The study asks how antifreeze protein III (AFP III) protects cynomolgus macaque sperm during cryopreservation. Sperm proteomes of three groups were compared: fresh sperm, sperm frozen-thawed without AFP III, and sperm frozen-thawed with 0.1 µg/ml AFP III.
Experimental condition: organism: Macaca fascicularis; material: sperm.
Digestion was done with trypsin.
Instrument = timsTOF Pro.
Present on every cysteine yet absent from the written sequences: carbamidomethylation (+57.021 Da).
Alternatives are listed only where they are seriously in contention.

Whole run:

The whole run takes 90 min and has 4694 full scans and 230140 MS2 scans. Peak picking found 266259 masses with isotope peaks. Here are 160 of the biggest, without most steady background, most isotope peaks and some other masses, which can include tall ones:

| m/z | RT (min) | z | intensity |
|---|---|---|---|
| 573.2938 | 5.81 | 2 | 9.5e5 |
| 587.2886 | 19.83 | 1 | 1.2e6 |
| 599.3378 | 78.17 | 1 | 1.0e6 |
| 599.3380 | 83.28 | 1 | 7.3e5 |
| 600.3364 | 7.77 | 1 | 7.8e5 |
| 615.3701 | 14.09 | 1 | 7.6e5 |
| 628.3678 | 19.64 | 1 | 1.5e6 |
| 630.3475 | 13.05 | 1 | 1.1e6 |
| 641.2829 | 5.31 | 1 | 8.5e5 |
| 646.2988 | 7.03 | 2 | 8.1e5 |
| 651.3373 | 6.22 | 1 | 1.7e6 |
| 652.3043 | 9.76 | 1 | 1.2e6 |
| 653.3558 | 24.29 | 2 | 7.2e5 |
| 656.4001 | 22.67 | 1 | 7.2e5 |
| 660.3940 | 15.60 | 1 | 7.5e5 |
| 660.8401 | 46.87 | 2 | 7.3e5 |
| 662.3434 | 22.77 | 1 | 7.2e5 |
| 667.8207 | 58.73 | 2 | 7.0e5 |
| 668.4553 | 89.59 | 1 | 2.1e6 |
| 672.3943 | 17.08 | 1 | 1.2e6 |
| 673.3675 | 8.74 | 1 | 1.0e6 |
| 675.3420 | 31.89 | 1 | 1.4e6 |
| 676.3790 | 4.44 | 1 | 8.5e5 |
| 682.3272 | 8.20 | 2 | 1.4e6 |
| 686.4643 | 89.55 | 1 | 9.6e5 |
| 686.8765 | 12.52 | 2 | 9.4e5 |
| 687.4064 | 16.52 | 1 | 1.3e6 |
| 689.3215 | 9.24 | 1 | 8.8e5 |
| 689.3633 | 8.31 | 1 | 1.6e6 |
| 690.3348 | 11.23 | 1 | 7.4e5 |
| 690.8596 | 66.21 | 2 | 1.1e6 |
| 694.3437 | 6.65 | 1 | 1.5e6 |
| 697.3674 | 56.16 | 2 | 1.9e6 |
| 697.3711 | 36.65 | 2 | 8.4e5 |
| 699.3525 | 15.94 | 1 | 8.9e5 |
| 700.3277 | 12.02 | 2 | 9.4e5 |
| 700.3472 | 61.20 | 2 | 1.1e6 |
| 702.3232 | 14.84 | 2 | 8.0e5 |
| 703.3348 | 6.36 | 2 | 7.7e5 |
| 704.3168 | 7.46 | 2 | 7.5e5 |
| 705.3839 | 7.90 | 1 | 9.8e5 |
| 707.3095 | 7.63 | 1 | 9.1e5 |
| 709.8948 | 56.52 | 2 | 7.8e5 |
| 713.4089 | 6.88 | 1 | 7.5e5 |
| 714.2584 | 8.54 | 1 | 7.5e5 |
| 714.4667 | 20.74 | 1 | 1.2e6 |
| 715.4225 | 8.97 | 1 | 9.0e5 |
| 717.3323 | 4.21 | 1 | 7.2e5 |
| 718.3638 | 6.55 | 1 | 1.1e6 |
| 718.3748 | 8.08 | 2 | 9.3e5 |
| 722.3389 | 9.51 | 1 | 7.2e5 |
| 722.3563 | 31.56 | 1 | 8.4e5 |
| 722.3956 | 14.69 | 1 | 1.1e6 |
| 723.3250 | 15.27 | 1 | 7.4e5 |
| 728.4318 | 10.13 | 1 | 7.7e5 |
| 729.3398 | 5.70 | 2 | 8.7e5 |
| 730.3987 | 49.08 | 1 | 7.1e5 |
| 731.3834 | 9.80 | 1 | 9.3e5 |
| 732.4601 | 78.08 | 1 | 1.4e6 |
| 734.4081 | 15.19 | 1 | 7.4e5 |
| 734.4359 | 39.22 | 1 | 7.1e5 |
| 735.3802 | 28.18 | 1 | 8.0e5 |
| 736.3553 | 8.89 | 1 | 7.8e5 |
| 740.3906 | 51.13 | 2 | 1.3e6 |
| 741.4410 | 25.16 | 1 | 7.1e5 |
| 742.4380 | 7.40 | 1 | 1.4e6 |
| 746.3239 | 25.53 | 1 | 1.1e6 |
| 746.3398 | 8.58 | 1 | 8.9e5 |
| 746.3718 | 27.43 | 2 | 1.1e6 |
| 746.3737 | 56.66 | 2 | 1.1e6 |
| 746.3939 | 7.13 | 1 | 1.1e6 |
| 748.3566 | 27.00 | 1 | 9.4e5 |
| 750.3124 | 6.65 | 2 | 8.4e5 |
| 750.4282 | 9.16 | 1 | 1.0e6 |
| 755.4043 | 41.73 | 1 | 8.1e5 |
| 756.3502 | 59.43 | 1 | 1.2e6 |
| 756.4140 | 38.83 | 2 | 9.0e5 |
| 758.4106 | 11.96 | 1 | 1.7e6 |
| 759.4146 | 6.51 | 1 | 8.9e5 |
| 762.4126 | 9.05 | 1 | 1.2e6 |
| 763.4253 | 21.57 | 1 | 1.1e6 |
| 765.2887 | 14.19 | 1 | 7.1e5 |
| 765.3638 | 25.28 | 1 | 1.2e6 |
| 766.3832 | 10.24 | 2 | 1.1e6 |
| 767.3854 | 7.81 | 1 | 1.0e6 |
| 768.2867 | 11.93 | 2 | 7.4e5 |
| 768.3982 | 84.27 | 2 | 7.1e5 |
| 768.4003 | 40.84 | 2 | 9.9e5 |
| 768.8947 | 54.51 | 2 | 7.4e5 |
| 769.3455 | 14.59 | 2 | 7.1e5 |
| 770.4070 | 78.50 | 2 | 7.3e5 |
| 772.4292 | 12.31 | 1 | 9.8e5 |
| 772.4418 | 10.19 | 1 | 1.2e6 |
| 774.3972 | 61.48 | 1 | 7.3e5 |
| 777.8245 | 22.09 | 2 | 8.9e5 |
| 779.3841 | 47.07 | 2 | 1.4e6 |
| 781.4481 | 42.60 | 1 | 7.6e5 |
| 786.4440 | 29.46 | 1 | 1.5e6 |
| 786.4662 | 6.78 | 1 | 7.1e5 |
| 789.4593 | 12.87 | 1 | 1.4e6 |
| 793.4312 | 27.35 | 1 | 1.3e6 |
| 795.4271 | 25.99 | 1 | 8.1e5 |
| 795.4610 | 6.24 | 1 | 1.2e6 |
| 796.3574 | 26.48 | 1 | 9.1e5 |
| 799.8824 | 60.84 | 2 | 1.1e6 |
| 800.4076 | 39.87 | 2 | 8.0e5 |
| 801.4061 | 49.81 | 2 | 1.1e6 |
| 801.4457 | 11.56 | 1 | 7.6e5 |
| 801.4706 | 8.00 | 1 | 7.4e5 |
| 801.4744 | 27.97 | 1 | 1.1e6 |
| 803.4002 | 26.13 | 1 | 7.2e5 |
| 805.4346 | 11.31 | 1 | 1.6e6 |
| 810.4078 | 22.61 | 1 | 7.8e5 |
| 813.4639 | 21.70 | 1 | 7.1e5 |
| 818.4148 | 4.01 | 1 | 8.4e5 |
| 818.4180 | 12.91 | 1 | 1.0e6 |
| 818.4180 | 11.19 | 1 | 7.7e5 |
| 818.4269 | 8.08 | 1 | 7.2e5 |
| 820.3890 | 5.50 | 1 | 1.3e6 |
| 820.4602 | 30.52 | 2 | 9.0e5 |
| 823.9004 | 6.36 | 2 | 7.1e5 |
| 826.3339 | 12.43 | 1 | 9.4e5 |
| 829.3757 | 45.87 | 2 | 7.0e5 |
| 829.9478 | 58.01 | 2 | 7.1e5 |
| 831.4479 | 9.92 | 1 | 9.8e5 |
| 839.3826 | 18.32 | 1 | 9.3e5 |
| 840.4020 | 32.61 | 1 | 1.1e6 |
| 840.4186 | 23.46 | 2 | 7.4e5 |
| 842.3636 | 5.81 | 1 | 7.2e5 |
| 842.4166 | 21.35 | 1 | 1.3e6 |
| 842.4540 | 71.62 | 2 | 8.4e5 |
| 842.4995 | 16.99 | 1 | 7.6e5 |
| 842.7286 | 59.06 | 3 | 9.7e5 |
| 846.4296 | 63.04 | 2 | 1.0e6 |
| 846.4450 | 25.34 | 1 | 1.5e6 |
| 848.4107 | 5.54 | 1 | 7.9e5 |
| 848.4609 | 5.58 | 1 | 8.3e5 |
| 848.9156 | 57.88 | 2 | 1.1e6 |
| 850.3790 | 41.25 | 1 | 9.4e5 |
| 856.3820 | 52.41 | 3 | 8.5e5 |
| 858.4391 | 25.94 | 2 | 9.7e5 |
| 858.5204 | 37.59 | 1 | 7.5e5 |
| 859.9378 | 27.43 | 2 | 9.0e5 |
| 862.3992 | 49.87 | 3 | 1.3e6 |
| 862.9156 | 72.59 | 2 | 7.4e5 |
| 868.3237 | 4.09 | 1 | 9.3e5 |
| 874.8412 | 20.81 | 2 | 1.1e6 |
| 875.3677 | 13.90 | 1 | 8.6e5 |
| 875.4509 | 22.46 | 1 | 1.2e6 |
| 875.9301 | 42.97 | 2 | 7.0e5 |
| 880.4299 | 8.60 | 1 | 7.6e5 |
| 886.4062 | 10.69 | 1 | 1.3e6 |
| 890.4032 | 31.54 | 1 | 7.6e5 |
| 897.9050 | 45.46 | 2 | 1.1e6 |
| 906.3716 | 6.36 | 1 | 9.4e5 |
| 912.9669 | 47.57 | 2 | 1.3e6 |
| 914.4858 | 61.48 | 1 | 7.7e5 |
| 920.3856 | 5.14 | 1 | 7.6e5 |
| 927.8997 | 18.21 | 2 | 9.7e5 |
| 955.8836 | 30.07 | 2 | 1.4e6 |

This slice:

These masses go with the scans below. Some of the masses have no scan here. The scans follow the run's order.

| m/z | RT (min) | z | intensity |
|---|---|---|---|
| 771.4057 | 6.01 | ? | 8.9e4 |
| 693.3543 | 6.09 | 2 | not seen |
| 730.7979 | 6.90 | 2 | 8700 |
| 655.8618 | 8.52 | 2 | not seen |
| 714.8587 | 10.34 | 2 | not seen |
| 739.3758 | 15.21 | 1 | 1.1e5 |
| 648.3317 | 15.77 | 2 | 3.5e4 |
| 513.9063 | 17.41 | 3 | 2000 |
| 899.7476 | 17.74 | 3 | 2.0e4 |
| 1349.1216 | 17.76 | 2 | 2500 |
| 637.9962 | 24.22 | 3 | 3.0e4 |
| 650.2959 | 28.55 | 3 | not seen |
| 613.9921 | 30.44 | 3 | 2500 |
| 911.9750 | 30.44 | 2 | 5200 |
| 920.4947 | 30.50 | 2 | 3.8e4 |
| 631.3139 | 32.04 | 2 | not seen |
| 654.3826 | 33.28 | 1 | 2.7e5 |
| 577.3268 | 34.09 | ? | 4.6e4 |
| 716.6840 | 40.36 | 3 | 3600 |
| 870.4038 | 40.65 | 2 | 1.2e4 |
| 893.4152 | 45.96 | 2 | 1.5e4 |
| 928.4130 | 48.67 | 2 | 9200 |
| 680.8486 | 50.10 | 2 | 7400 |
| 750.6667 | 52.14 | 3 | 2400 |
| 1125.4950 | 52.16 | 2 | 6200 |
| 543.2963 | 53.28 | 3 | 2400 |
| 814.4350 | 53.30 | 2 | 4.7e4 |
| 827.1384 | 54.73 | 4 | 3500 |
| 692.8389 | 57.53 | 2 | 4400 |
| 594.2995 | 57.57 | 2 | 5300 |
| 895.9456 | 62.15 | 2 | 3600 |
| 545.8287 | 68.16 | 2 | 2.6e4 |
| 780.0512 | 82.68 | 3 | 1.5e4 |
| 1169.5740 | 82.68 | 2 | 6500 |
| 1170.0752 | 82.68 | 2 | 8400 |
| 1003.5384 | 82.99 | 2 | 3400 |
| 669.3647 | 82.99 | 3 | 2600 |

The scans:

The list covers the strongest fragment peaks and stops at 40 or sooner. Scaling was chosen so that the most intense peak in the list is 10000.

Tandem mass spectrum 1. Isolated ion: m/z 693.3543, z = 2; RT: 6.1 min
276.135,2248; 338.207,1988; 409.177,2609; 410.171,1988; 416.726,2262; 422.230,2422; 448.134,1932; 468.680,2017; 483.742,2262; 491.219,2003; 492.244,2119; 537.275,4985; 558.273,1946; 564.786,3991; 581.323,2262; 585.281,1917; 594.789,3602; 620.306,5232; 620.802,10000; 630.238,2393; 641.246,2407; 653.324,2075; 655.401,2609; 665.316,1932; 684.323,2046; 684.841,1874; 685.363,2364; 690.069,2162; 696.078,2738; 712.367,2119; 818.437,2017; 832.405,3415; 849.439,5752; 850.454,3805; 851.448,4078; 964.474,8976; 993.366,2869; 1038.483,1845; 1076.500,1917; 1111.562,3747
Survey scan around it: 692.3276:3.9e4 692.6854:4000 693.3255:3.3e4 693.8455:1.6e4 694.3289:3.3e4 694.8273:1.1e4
Assigned peaks:
int FQ: 276.135
int AAHE: 409.177
y3: 422.230
b5: 537.275
y9²⁺: 558.273
y10-NH3²⁺: 585.281
b11²⁺: 620.306
y11-NH3²⁺: 620.802
y5: 665.316
precursor-NH3²⁺: 684.841
y7-NH3: 832.405
y7: 849.439
b9: 964.474
b10: 1111.562
Putative peptide: KAAHEALQDFQK, 0.99

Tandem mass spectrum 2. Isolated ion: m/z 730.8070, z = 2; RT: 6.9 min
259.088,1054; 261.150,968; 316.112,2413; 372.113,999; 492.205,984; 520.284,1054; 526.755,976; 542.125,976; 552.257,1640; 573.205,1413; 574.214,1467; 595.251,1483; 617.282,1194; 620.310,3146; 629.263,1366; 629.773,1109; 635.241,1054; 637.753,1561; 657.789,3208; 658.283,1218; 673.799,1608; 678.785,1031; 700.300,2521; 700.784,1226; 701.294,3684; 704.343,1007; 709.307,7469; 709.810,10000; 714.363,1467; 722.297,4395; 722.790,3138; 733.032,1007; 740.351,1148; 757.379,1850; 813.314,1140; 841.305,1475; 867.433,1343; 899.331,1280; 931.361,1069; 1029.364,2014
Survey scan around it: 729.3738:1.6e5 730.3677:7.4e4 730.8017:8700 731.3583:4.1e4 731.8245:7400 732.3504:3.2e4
Assigned peaks:
y2: 261.150
b3: 316.112
b5: 573.205
y5: 620.310
y10-NH3²⁺: 629.263
precursor-NH3²⁺: 722.297
y6-NH3: 740.351
y6: 757.379
a7: 813.314
b7: 841.305
b9: 1029.364
Putative peptide: DAEEQMHGMK(carb)NK, 0.35 or none of these, 0.65

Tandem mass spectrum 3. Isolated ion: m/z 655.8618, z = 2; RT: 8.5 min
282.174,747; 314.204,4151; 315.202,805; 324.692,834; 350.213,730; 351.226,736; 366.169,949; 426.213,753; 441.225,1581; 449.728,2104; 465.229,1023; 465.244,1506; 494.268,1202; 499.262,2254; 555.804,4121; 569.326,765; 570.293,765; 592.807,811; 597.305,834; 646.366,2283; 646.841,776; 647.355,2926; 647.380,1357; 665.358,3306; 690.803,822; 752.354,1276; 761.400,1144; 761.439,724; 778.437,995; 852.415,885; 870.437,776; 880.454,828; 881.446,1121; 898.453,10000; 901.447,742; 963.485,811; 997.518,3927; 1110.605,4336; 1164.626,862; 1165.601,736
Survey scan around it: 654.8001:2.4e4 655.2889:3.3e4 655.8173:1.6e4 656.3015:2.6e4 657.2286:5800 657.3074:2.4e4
Assigned peaks:
b3: 314.204
int LVH: 350.213
y7²⁺: 449.728
int HDIK: 494.268
y8²⁺: 499.262
y9²⁺: 555.804
y5: 646.366
precursor-NH3²⁺: 647.355
b6: 665.358
y6: 761.400
b7: 778.437
y7-H2O: 880.454
y7: 898.453
y8: 997.518
y9: 1110.605
b10: 1164.626
Putative peptide: SILVHDIKEEK, 0.99

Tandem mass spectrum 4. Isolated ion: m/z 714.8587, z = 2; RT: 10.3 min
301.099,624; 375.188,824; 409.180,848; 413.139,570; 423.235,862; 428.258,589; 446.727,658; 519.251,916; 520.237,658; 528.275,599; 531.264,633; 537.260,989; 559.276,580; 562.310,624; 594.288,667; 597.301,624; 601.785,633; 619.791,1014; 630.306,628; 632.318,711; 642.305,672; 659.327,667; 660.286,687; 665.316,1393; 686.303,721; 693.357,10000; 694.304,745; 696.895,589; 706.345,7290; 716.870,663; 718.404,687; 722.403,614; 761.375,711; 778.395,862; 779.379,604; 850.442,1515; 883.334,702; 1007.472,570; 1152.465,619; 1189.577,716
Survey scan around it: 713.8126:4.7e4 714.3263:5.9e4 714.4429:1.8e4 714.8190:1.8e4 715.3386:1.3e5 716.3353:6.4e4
Assigned peaks:
b8²⁺: 446.727
y4-H2O: 519.251
y4: 537.260
y5: 665.316
precursor-NH3²⁺: 706.345
y6-NH3: 761.375
y6: 778.395
b9: 1007.472
Putative peptide: K(carb)AAHEALQDFQK, 0.35 or none of these, 0.65

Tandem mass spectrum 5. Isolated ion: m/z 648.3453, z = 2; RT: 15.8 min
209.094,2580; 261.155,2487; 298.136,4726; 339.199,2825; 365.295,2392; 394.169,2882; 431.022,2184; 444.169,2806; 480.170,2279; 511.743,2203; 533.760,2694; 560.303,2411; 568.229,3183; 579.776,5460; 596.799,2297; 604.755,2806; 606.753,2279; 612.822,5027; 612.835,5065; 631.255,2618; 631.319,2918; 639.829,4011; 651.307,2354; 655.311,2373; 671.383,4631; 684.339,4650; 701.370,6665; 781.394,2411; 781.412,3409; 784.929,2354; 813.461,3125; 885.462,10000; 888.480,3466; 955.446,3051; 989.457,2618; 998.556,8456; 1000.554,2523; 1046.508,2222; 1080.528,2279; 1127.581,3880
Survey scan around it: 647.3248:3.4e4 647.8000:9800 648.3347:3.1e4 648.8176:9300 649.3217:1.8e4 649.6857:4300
Assigned peaks:
b3: 298.136
y11²⁺: 612.835
precursor-NH3²⁺: 639.829
y7-NH3: 781.412
y8: 885.462
y9: 998.556
Putative peptide: APELSQGPQLQK, 0.90

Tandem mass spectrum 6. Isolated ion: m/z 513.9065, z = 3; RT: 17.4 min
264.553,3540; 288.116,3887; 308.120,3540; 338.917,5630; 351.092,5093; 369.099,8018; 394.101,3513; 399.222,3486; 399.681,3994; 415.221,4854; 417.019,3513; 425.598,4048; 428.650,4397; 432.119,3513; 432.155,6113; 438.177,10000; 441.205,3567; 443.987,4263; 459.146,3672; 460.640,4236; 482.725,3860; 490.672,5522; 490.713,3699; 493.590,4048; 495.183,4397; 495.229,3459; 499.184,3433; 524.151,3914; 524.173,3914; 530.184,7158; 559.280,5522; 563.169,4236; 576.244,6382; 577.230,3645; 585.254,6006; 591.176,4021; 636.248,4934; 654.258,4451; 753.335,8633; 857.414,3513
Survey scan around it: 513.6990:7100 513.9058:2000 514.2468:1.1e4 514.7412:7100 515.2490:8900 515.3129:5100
Assigned peaks:
y3: 438.177
b4-NH3: 524.151
b5-H2O: 636.248
b5: 654.258
b6: 753.335
Putative peptide: ENHCLVVLHMCK, 0.90

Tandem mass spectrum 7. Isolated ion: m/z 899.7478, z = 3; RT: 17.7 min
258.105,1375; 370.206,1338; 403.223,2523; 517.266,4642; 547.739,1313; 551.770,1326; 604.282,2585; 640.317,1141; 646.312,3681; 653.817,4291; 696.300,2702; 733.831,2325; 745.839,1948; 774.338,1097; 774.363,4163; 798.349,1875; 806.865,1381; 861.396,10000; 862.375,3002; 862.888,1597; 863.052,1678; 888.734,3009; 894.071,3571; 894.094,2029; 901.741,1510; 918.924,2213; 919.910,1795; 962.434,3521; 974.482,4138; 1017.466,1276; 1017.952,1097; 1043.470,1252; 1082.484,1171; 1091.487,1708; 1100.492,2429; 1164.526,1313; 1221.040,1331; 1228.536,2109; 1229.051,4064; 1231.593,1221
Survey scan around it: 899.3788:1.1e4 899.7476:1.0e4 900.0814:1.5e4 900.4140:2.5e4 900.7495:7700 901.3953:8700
Assigned peaks:
int QE: 258.105
b3: 370.206
y3: 403.223
y4: 517.266
b9²⁺: 547.739
y9²⁺: 551.770
b10²⁺: 604.282
y5: 646.312
b11²⁺: 653.817
y11²⁺: 696.300
b12²⁺: 733.831
y12²⁺: 745.839
y6: 774.363
b13²⁺: 798.349
y7: 861.396
b14²⁺: 862.375
precursor-NH3³⁺: 894.071
b15²⁺: 918.924
b16²⁺: 962.434
y8: 974.482
b17-H2O²⁺: 1017.466
b17-NH3²⁺: 1017.952
b18-NH3²⁺: 1082.484
y18-NH3²⁺: 1091.487
y19²⁺: 1164.526
y20²⁺: 1228.536
y10: 1231.593
Putative peptide: LQQENEQHSLVCEQLSQENQQK, 0.99

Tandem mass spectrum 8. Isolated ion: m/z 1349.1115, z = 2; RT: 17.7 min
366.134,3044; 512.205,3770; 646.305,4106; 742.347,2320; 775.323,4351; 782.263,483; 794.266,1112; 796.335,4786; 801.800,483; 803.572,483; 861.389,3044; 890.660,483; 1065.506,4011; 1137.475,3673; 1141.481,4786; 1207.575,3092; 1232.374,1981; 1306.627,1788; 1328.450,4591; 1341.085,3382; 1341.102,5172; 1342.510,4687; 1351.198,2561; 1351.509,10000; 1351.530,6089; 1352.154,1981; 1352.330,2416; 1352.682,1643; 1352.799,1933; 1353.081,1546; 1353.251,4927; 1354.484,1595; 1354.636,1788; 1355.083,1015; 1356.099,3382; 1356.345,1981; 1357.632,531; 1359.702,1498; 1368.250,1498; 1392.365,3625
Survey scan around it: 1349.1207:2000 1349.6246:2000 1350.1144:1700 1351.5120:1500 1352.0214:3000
Assigned peaks:
y5: 646.305
b6: 742.347
b10: 1207.575
b11: 1306.627
Putative peptide: LQQENEQHSLVCEQLSQENQQK, 0.60 or none of these, 0.40

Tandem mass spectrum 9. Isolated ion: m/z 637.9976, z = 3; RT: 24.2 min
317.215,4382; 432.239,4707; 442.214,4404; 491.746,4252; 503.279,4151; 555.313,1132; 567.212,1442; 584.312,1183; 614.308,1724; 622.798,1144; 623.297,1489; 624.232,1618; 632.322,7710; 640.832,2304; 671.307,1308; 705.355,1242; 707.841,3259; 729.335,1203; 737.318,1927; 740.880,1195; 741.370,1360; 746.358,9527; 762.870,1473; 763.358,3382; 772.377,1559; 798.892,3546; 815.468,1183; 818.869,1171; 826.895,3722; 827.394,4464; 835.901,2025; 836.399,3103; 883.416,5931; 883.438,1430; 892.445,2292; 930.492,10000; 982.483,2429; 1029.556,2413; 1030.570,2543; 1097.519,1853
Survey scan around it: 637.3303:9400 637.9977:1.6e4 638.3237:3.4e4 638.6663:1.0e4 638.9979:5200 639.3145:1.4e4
Assigned peaks:
y3: 317.215
y4: 432.239
y8²⁺: 442.214
y9²⁺: 491.746
y5: 503.279
b5: 555.313
y6-H2O: 614.308
y11²⁺: 622.798
y11²⁺ iso1: 623.297
y6: 632.322
b11²⁺: 640.832
b12²⁺: 705.355
y13²⁺: 707.841
y7-NH3: 729.335
b13²⁺: 740.880
y7: 746.358
y14-H2O²⁺: 762.870
y14-NH3²⁺: 763.358
b7: 815.468
b15²⁺: 826.895
y15-NH3²⁺: 827.394
y15²⁺: 835.901
y15²⁺ iso1: 836.399
y8: 883.416
b16²⁺: 883.438
y16²⁺: 892.445
b8: 930.492
y9: 982.483
b9: 1029.556
y10: 1097.519
Putative peptide: KIQQGLFDVHNEAN(deam)GIK, 0.99

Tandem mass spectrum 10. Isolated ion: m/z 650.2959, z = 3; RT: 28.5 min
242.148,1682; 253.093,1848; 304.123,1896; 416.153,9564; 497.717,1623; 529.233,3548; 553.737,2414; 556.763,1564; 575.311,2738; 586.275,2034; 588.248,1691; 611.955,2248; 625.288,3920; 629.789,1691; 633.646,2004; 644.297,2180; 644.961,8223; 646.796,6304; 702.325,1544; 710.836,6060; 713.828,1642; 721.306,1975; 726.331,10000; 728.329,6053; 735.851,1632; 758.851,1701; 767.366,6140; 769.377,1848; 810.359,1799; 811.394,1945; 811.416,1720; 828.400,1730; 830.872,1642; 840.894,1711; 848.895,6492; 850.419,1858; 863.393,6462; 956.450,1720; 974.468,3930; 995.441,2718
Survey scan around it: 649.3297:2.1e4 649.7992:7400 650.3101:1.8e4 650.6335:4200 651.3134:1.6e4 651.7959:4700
Assigned peaks:
int LQ: 242.148
b2: 253.093
b3: 416.153
y8²⁺: 497.717
b4: 529.233
y15³⁺: 611.955
y5: 625.288
precursor-H2O³⁺: 644.297
y11²⁺: 646.796
y12-NH3²⁺: 702.325
y12²⁺: 710.836
y6: 726.331
b6: 728.329
y13-NH3²⁺: 758.851
y13²⁺: 767.366
b7-NH3: 810.359
y14²⁺: 848.895
y7: 863.393
Putative peptide: DHYLQAVQMHTEFSSR, 0.99

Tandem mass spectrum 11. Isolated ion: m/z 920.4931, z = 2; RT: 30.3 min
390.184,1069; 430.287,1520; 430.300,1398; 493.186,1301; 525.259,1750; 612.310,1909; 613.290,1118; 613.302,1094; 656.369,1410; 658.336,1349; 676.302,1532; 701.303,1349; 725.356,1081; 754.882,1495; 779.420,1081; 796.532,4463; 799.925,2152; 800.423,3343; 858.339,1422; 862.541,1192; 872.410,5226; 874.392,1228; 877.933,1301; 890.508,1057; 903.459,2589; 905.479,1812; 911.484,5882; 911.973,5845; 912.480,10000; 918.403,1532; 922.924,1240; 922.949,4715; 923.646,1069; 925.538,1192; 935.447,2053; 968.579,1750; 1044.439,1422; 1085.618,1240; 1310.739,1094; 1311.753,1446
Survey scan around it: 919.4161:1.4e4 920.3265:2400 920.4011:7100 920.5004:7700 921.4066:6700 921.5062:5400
Assigned peaks:
y4: 430.300
b6-NH3: 612.310
b14-H2O²⁺: 725.356
y7: 796.532
y15²⁺: 799.925
y15²⁺ iso1: 800.423
b8: 872.410
precursor-H2O²⁺: 911.484
precursor-NH3²⁺: 911.973
precursor-NH3²⁺ iso1: 912.480
y9: 968.579
b10: 1044.439
y12: 1310.739
y12 iso1: 1311.753
Putative peptide: QLSSNVQDGDRPLGILK, 0.90

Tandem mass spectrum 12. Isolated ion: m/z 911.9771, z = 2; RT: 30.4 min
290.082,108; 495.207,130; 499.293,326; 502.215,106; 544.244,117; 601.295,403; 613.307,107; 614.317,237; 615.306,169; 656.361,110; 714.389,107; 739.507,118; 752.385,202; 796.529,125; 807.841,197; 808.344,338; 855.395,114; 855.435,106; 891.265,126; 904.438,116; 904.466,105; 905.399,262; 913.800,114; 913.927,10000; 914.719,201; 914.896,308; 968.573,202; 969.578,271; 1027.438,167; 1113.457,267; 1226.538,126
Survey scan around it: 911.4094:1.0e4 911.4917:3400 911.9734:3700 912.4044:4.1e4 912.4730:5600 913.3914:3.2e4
Against scan 11, the neutral mass is about 17.03 Da lighter. Shared peaks include scan 11's y7 and y9. Moved by the same mass: scan 11's b8 to 855.395.
Assigned peaks:
y7: 796.529
b8: 855.395
y9: 968.573
b10: 1027.438
Putative peptide: (pyro)-QLSSNVQDGDRPLGILK, 0.60 or none of these, 0.40

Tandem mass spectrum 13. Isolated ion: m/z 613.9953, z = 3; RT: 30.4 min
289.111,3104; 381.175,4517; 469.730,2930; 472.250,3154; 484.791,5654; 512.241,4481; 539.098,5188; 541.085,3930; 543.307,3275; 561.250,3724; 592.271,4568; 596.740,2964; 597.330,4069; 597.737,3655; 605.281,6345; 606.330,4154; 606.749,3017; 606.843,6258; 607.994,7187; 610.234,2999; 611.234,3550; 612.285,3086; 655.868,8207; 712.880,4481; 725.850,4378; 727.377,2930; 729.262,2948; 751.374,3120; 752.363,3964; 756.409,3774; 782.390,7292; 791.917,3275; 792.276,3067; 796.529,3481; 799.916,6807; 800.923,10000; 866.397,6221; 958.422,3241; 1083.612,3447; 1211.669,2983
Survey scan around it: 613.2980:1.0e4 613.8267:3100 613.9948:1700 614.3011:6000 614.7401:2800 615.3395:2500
Assigned peaks:
int SSN: 289.111
y9²⁺: 484.791
b5-H2O: 512.241
b11-NH3²⁺: 592.271
y11-H2O²⁺: 597.330
y11²⁺: 606.330
precursor-H2O³⁺: 607.994
b6-NH3: 612.285
y12²⁺: 655.868
y13²⁺: 712.880
b14-NH3²⁺: 725.850
y14²⁺: 756.409
b15-NH3²⁺: 782.390
y7: 796.529
y15²⁺: 799.916
y10: 1083.612
y11: 1211.669
Putative peptide: QLSSNVQDGDRPLGILK, 0.90

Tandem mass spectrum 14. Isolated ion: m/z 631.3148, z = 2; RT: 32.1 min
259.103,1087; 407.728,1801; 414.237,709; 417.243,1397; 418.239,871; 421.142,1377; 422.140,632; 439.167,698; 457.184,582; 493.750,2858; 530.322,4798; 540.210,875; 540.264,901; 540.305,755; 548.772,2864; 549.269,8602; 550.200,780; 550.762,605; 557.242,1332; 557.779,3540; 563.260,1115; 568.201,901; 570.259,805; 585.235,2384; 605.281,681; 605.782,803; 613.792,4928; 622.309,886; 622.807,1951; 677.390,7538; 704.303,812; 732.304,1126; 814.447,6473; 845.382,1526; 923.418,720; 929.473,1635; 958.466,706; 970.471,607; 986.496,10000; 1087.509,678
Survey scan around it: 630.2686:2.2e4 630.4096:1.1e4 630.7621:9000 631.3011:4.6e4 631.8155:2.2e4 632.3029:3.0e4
Assigned peaks:
b2-NH3: 259.103
y6²⁺: 407.728
y3: 417.243
y8²⁺: 493.750
y4: 530.322
y9-H2O²⁺: 548.772
y9-NH3²⁺: 549.269
a5: 557.242
y9²⁺: 557.779
b5: 585.235
precursor-H2O²⁺: 622.309
y5: 677.390
a6: 704.303
b6: 732.304
y6: 814.447
b7: 845.382
y7: 929.473
b8: 958.466
y8: 986.496
b9: 1087.509
Putative peptide: FQGDHFLLER, 0.99

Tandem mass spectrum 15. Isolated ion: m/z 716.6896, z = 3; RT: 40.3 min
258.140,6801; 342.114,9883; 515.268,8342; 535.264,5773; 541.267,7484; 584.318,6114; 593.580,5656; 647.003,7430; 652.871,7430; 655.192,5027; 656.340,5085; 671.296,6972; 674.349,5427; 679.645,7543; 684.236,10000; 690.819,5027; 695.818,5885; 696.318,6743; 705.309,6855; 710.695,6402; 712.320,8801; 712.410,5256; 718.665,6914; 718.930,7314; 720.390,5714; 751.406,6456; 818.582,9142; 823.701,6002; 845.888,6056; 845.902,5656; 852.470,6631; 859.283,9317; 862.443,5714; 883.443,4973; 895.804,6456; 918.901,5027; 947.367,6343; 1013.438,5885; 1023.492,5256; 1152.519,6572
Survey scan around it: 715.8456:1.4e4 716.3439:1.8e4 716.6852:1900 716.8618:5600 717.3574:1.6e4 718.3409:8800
Assigned peaks:
b4²⁺: 258.140
b4: 515.268
b9²⁺: 541.267
b12-H2O²⁺: 690.819
y12-H2O²⁺: 695.818
y12-NH3²⁺: 696.318
precursor-H2O³⁺: 710.695
Putative peptide: RNPFPKPDESETFIDSIR, 0.60 or none of these, 0.40

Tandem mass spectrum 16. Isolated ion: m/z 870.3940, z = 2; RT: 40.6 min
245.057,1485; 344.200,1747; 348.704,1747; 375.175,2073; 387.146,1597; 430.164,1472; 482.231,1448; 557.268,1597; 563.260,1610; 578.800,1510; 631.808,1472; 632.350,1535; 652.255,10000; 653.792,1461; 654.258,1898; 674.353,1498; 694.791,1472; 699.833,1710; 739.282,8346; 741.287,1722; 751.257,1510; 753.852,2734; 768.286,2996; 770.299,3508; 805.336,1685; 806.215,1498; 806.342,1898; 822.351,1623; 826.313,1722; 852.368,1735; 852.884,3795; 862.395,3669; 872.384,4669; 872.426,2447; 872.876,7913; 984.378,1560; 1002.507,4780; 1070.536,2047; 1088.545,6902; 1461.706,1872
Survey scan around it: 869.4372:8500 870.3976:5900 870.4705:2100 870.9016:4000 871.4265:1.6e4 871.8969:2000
Assigned peaks:
y6: 652.255
y7: 739.282
y8: 852.368
b10-H2O: 1070.536
b10: 1088.545
Putative peptide: YALGFQHALSPSTSTC, 0.60 or none of these, 0.40

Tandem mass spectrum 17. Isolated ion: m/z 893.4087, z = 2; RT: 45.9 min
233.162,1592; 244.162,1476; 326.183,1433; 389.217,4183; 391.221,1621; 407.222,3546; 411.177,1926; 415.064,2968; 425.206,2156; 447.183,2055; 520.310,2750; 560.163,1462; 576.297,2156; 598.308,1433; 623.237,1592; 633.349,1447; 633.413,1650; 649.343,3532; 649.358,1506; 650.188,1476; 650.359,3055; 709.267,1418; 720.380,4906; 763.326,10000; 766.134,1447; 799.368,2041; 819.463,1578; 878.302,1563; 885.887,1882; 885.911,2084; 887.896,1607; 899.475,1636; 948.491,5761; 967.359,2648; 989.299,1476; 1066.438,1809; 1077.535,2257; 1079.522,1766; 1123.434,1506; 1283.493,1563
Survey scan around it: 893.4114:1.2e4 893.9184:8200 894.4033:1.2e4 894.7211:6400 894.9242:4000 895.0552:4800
Assigned peaks:
a2: 233.162
y2: 244.162
b3: 389.217
y3: 407.222
y4: 520.310
y5: 649.358
b5: 709.267
y6: 720.380
y12²⁺: 763.326
y7: 819.463
y8: 948.491
b7: 967.359
b8: 1066.438
y9: 1077.535
Putative peptide: FLQCCEEVAELYPK, 0.99

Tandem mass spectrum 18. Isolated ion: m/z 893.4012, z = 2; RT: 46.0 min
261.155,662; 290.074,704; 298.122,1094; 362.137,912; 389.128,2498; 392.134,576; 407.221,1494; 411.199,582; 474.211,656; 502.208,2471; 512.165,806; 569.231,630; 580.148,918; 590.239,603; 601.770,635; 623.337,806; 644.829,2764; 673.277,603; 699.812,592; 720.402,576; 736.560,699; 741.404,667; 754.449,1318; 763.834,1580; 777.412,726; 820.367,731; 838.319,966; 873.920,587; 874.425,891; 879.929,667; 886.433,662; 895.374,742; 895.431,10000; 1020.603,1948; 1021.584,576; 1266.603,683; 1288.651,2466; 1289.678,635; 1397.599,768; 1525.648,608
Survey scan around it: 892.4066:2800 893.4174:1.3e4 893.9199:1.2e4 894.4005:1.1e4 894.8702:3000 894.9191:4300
Assigned peaks:
b2: 261.155
y3: 407.221
y6: 720.402
b6: 838.319
y11: 1397.599
y12: 1525.648
Putative peptide: FLQCCEEVAELYPK, 0.70 or none of these, 0.30

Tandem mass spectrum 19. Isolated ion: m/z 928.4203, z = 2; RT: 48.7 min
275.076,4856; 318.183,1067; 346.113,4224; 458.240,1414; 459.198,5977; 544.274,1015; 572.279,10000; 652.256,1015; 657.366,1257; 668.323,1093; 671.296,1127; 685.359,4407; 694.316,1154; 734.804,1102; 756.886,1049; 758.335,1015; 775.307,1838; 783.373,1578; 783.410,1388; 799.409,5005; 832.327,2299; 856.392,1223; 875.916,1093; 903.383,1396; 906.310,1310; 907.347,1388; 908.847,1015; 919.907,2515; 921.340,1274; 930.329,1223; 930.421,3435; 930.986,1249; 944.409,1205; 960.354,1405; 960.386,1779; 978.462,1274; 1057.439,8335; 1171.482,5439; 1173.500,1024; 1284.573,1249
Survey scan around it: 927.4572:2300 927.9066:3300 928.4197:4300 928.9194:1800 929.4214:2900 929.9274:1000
Assigned peaks:
b2: 275.076
b3: 346.113
int CAIL: 458.240
b4: 459.198
b5: 572.279
a6: 657.366
b6-NH3: 668.323
b6: 685.359
y6: 775.307
b7: 799.409
y7: 832.327
precursor-NH3²⁺: 919.907
y8: 960.386
y9: 1057.439
y10: 1171.482
y11: 1284.573
Putative peptide: NCAILINPQGPFSQCH, 0.99

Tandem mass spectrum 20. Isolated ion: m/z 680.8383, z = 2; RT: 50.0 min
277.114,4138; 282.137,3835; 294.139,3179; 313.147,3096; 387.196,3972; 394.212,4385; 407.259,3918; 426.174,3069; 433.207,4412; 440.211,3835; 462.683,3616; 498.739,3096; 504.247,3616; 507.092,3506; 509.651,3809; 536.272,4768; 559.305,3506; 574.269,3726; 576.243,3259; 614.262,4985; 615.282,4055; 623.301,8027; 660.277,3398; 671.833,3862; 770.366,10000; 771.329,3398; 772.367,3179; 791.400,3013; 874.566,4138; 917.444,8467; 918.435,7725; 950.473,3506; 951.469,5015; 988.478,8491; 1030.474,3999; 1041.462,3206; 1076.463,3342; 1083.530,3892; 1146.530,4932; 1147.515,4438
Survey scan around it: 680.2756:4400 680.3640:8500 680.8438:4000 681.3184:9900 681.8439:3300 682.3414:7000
Assigned peaks:
y4: 536.272
y5-CH4SO: 559.305
y11-H2O²⁺: 615.282
y5: 623.301
precursor-H2O²⁺: 671.833
y6: 770.366
y7: 917.444
y8: 988.478
y10: 1146.530
Putative peptide: ITGTAFFSELM(ox)K, 0.99

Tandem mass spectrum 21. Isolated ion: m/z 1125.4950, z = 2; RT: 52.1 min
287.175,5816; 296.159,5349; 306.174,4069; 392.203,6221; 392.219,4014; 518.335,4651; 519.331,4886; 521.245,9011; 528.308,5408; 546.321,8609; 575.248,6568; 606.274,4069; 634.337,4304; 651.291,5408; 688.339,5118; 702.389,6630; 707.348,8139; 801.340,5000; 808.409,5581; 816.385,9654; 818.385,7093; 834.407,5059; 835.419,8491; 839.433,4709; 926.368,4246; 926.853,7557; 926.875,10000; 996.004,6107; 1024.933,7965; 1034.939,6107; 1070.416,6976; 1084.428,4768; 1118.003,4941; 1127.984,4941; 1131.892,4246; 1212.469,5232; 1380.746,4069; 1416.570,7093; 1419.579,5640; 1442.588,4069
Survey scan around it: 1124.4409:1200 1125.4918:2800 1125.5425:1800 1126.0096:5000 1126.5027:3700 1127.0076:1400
Assigned peaks:
y3-H2O: 287.175
y4: 392.203
y5: 521.245
b5-H2O: 528.308
b5: 546.321
y6: 634.337
b6-H2O: 688.339
y8: 808.409
b7-H2O: 816.385
b7: 834.407
y16²⁺: 926.368
y18-NH3²⁺: 1024.933
y11: 1212.469
y13: 1416.570
b12: 1442.588
Putative peptide: LATIFCQGFEDCSSIESSAK, 0.90

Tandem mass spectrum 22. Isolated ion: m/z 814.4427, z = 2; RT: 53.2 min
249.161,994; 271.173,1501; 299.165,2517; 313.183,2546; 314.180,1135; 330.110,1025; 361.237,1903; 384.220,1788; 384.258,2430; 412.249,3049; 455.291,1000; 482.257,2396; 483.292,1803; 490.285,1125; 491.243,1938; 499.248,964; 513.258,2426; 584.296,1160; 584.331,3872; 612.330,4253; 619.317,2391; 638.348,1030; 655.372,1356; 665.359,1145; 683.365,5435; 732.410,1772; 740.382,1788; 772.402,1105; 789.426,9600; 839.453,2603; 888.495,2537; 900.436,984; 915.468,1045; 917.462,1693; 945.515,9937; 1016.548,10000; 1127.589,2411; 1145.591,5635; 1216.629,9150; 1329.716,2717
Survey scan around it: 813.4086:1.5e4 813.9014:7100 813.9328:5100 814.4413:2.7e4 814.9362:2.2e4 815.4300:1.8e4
Assigned peaks:
a4: 271.173
b4: 299.165
int AGAL: 313.183
y3: 361.237
a5: 384.258
b5: 412.249
a6: 455.291
b6: 483.292
y4: 490.285
a7: 584.331
b7: 612.330
y5: 619.317
a8: 655.372
y13²⁺: 665.359
b8: 683.365
y6: 732.410
b9: 740.382
y7-NH3: 772.402
y7: 789.426
b10: 839.453
y8: 888.495
y9: 945.515
y10: 1016.548
y11-H2O: 1127.589
y11: 1145.591
y12: 1216.629
y13: 1329.716
Putative peptide: VAGALAEAGVGLEEITK, 0.99

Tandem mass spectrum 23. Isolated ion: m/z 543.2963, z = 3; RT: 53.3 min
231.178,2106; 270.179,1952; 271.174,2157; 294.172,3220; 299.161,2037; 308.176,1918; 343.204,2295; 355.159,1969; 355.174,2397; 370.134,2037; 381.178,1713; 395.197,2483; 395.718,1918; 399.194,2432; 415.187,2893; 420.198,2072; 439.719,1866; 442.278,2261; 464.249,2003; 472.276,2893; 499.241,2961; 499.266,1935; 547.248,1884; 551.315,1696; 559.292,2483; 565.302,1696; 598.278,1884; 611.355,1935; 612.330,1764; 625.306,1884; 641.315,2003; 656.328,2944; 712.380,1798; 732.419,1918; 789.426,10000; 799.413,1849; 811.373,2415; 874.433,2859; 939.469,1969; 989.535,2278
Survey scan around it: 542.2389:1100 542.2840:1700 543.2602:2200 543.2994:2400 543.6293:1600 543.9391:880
Same neutral mass as scan 22, at another charge and at about the same time. The peaks in common include that scan's b7, y6 and y7.
Assigned peaks:
y4-H2O: 472.276
b7: 612.330
y6: 732.419
y7: 789.426
Putative peptide: VAGALAEAGVGLEEITK, 0.60 or none of these, 0.40

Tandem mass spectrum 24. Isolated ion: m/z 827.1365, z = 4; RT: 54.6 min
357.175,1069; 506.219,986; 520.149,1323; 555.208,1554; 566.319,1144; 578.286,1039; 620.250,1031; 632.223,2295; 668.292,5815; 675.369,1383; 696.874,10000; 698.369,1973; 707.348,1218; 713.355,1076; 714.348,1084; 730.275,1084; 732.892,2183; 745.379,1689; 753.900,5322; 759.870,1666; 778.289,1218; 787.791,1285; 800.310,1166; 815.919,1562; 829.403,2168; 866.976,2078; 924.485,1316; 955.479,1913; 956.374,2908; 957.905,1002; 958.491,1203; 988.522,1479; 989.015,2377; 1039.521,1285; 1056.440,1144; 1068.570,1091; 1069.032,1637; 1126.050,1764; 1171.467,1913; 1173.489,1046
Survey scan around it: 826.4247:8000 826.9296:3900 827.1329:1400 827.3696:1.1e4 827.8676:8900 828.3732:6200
Assigned peaks:
int ENL: 357.175
b5: 555.208
b6: 668.292
y12²⁺: 696.874
y5: 714.348
y13-NH3²⁺: 745.379
y13²⁺: 753.900
b13-H2O²⁺: 778.289
y15²⁺: 866.976
y16²⁺: 924.485
y8: 955.479
b8: 956.374
y17²⁺: 988.522
y17²⁺ iso1: 989.015
y9: 1068.570
y19²⁺: 1126.050
Putative peptide: SHSENLCQVDCQDLLNPNLLAGIHCAK(carb)R, 0.35 or none of these, 0.65

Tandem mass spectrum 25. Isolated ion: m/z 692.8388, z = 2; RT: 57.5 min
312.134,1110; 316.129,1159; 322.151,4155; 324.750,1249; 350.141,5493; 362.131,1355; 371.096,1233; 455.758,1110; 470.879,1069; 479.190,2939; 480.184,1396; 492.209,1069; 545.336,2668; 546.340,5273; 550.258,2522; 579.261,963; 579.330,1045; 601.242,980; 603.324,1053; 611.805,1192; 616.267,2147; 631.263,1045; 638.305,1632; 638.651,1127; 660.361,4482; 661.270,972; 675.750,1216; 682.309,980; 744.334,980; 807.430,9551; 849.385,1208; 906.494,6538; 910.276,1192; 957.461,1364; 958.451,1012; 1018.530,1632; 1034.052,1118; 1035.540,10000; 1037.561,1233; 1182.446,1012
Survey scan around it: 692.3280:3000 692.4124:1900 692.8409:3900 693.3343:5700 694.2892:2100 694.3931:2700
Assigned peaks:
int WE: 316.129
a2: 322.151
b3: 479.190
y5: 545.336
y6: 660.361
y7: 807.430
y8: 906.494
y9: 1035.540
Putative peptide: YWEVFDGTVIR, 0.99

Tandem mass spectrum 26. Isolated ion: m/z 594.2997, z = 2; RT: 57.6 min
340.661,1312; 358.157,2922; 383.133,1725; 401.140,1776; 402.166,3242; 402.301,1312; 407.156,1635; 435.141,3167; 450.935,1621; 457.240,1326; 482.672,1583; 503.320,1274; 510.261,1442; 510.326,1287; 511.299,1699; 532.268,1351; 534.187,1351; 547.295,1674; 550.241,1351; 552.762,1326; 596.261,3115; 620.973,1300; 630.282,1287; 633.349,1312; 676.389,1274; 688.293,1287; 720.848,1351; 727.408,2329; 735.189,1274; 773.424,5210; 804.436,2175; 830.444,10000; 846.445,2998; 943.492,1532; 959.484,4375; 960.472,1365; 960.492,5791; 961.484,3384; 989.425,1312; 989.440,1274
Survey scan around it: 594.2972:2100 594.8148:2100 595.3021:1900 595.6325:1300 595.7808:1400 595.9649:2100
Assigned peaks:
b3: 358.157
y6: 773.424
y7: 830.444
y8: 959.484
Putative peptide: DLEGGWELLR, 0.50 or none of these, 0.50

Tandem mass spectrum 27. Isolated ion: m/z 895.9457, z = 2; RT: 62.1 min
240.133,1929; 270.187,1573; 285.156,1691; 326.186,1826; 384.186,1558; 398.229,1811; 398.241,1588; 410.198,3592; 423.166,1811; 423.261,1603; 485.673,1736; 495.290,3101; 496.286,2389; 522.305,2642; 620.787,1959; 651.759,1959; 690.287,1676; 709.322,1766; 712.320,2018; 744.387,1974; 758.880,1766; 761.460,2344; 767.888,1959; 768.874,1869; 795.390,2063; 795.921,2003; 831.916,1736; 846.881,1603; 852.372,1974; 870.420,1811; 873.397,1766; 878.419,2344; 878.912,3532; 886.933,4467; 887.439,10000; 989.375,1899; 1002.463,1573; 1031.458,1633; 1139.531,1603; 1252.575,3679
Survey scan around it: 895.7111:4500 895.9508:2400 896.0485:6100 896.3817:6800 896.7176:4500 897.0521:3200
Assigned peaks:
int GLN: 285.156
int LGLN: 398.241
b4-NH3: 410.198
b5-H2O: 522.305
y14-H2O²⁺: 758.880
y14²⁺: 767.888
y15²⁺: 831.916
precursor-H2O²⁺: 886.933
precursor-NH3²⁺: 887.439
b9: 1002.463
Putative peptide: QQLGLNSTCDDSILVK, 0.40 or VGAGLSEMEQQIRESR selected as M+1, 0.05 or none of these, 0.55
The fragments do not clearly separate these candidates.

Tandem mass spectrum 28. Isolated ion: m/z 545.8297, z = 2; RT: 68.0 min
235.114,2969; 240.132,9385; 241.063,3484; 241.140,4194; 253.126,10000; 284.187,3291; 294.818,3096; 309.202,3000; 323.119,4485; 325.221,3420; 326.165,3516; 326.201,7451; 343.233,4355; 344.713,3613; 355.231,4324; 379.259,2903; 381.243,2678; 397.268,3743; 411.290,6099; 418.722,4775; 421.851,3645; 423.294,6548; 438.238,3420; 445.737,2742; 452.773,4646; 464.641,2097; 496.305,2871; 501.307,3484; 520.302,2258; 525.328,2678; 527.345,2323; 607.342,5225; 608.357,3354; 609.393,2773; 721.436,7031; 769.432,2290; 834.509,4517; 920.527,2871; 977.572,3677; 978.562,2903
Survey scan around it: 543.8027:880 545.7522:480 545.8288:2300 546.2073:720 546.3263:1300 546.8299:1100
Assigned peaks:
b6: 608.357
b7: 721.436
y7: 834.509
Putative peptide: GVVHKSLPPR selected as M+1, 0.45 or none of these, 0.55

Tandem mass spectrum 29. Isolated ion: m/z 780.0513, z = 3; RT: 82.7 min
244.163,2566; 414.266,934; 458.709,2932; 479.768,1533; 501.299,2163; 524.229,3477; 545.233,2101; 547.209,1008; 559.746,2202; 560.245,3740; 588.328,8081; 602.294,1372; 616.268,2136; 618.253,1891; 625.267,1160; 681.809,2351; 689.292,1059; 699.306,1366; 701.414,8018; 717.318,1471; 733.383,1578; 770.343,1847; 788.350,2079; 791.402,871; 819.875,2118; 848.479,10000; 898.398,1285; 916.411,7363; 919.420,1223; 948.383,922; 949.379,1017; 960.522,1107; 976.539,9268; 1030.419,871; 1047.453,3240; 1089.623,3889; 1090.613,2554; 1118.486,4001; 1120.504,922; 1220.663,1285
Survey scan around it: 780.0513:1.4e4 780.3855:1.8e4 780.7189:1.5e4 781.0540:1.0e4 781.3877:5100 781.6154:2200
Assigned peaks:
y2: 244.163
y4: 414.266
y9-H2O²⁺: 479.768
y5: 501.299
b5: 545.233
y6: 588.328
b6: 616.268
b7-H2O: 699.306
y7: 701.414
b7: 717.318
b8-H2O: 770.343
b8: 788.350
y8: 848.479
b9-H2O: 898.398
b9: 916.411
y9: 976.539
b10-NH3: 1030.419
b10: 1047.453
y10: 1089.623
b11: 1118.486
y11: 1220.663
Putative peptide: VAMQDATAQMAMLQFISSGLPK, 0.99

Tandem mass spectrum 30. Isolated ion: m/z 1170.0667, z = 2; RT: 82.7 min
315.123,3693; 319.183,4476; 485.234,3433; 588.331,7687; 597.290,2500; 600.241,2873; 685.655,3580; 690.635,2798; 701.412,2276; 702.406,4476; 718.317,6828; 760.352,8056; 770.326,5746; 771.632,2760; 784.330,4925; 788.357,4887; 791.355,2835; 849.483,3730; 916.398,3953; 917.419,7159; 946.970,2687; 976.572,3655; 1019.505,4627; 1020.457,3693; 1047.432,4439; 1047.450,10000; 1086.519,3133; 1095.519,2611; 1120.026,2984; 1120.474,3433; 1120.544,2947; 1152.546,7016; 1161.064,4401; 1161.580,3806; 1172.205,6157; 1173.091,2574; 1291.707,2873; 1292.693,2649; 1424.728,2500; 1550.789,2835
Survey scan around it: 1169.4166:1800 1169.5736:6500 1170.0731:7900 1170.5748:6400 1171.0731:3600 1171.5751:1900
Assigned peaks:
y6: 588.331
y7: 701.412
b8: 788.357
b9: 916.398
b10: 1047.450
y21²⁺: 1120.026
precursor-NH3²⁺: 1161.064
y12: 1291.707
y14: 1550.789
Putative peptide: VAMQDATAQMAMLQFISSGLPK selected as M+1, 0.15 or VAMQ(deam)DATAQMAMLQFISSGLPK, 0.10 or VAMQDATAQMAMLQ(deam)FISSGLPK, 0.05 or none of these, 0.70

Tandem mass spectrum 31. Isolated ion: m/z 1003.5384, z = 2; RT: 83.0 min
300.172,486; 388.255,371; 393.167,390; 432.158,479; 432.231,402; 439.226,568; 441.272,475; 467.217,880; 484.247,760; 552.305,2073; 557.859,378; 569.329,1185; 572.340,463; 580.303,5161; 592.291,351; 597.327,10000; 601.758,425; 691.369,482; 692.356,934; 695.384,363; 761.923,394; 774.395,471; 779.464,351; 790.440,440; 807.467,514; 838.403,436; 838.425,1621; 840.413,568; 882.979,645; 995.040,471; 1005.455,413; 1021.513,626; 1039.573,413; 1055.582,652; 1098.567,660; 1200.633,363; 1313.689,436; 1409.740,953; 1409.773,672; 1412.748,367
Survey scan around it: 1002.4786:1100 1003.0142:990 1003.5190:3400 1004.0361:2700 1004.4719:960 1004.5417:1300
Assigned peaks:
y3: 388.255
b5-NH3: 467.217
b5: 484.247
int PITFL: 572.340
b6-NH3: 580.303
b6: 597.327
y6: 691.369
y13²⁺: 761.923
b8-NH3: 790.440
b8: 807.467
y7: 838.425
y15²⁺: 882.979
precursor-NH3²⁺: 995.040
b10: 1055.582
y9: 1098.567
y12: 1409.773
Putative peptide: AGLQNLPITFLFSDTQIK, 0.99

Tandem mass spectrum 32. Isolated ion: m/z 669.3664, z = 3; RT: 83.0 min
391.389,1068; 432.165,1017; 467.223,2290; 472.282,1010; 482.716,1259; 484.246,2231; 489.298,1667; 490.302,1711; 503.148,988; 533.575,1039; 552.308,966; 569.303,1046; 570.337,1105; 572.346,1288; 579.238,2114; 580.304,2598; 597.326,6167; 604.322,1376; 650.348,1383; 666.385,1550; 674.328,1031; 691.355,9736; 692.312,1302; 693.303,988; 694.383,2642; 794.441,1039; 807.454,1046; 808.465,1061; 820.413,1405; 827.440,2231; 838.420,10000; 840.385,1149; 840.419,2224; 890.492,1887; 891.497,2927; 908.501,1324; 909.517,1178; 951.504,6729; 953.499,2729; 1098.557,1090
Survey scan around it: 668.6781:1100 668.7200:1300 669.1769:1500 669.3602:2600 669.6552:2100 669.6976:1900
Same neutral mass as scan 31, in a different charge state and at about the same time. Recurring here: that scan's b5, b6, y6 and y7.
Assigned peaks:
int SDTQ: 432.165
b5-NH3: 467.223
b5: 484.246
y4: 489.298
b6-NH3: 580.304
b6: 597.326
y5: 604.322
a7: 666.385
y6-NH3: 674.328
y6: 691.355
b7: 694.383
y7-H2O: 820.413
y7: 838.420
b9-H2O: 890.492
y8: 951.504
Putative peptide: AGLQNLPITFLFSDTQIK, 0.90

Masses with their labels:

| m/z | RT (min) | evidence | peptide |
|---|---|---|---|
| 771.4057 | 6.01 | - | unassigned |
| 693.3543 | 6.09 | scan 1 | KAAHEALQDFQK |
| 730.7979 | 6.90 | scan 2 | DAEEQMHGMK(carb)NK (only a guess) |
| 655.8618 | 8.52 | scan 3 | SILVHDIKEEK |
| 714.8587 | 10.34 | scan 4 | K(carb)AAHEALQDFQK (only a guess) |
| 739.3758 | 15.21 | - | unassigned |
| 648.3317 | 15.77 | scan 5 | APELSQGPQLQK |
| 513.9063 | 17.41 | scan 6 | ENHCLVVLHMCK |
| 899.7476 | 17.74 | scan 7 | LQQENEQHSLVCEQLSQENQQK |
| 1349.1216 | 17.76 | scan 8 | LQQENEQHSLVCEQLSQENQQK (uncertain) |
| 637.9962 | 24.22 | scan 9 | KIQQGLFDVHNEAN(deam)GIK |
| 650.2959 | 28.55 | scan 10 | DHYLQAVQMHTEFSSR |
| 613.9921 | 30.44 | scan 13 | QLSSNVQDGDRPLGILK |
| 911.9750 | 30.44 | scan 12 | (pyro)-QLSSNVQDGDRPLGILK (uncertain) |
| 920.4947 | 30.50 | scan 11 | QLSSNVQDGDRPLGILK |
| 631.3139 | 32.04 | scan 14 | FQGDHFLLER |
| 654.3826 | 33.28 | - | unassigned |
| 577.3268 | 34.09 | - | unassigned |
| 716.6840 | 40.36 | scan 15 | RNPFPKPDESETFIDSIR (uncertain) |
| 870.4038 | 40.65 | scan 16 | YALGFQHALSPSTSTC (uncertain) |
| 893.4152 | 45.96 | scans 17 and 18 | FLQCCEEVAELYPK |
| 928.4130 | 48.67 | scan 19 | NCAILINPQGPFSQCH |
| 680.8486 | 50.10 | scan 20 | ITGTAFFSELM(ox)K |
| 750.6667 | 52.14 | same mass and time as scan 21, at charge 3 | LATIFCQGFEDCSSIESSAK |
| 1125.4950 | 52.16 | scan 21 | LATIFCQGFEDCSSIESSAK |
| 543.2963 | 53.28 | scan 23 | VAGALAEAGVGLEEITK (uncertain) |
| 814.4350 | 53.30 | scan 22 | VAGALAEAGVGLEEITK |
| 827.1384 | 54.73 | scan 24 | SHSENLCQVDCQDLLNPNLLAGIHCAK(carb)R (only a guess) |
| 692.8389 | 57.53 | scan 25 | YWEVFDGTVIR |
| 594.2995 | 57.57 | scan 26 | DLEGGWELLR (only a guess) |
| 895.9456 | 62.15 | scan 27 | QQLGLNSTCDDSILVK (only a guess) |
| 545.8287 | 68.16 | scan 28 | GVVHKSLPPR selected as M+1 (only a guess) |
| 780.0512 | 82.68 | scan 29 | VAMQDATAQMAMLQFISSGLPK |
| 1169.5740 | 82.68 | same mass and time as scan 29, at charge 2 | VAMQDATAQMAMLQFISSGLPK |
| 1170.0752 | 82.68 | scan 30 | VAMQDATAQMAMLQFISSGLPK selected as M+1 (only a guess) |
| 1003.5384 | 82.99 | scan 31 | AGLQNLPITFLFSDTQIK |
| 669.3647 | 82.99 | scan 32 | AGLQNLPITFLFSDTQIK |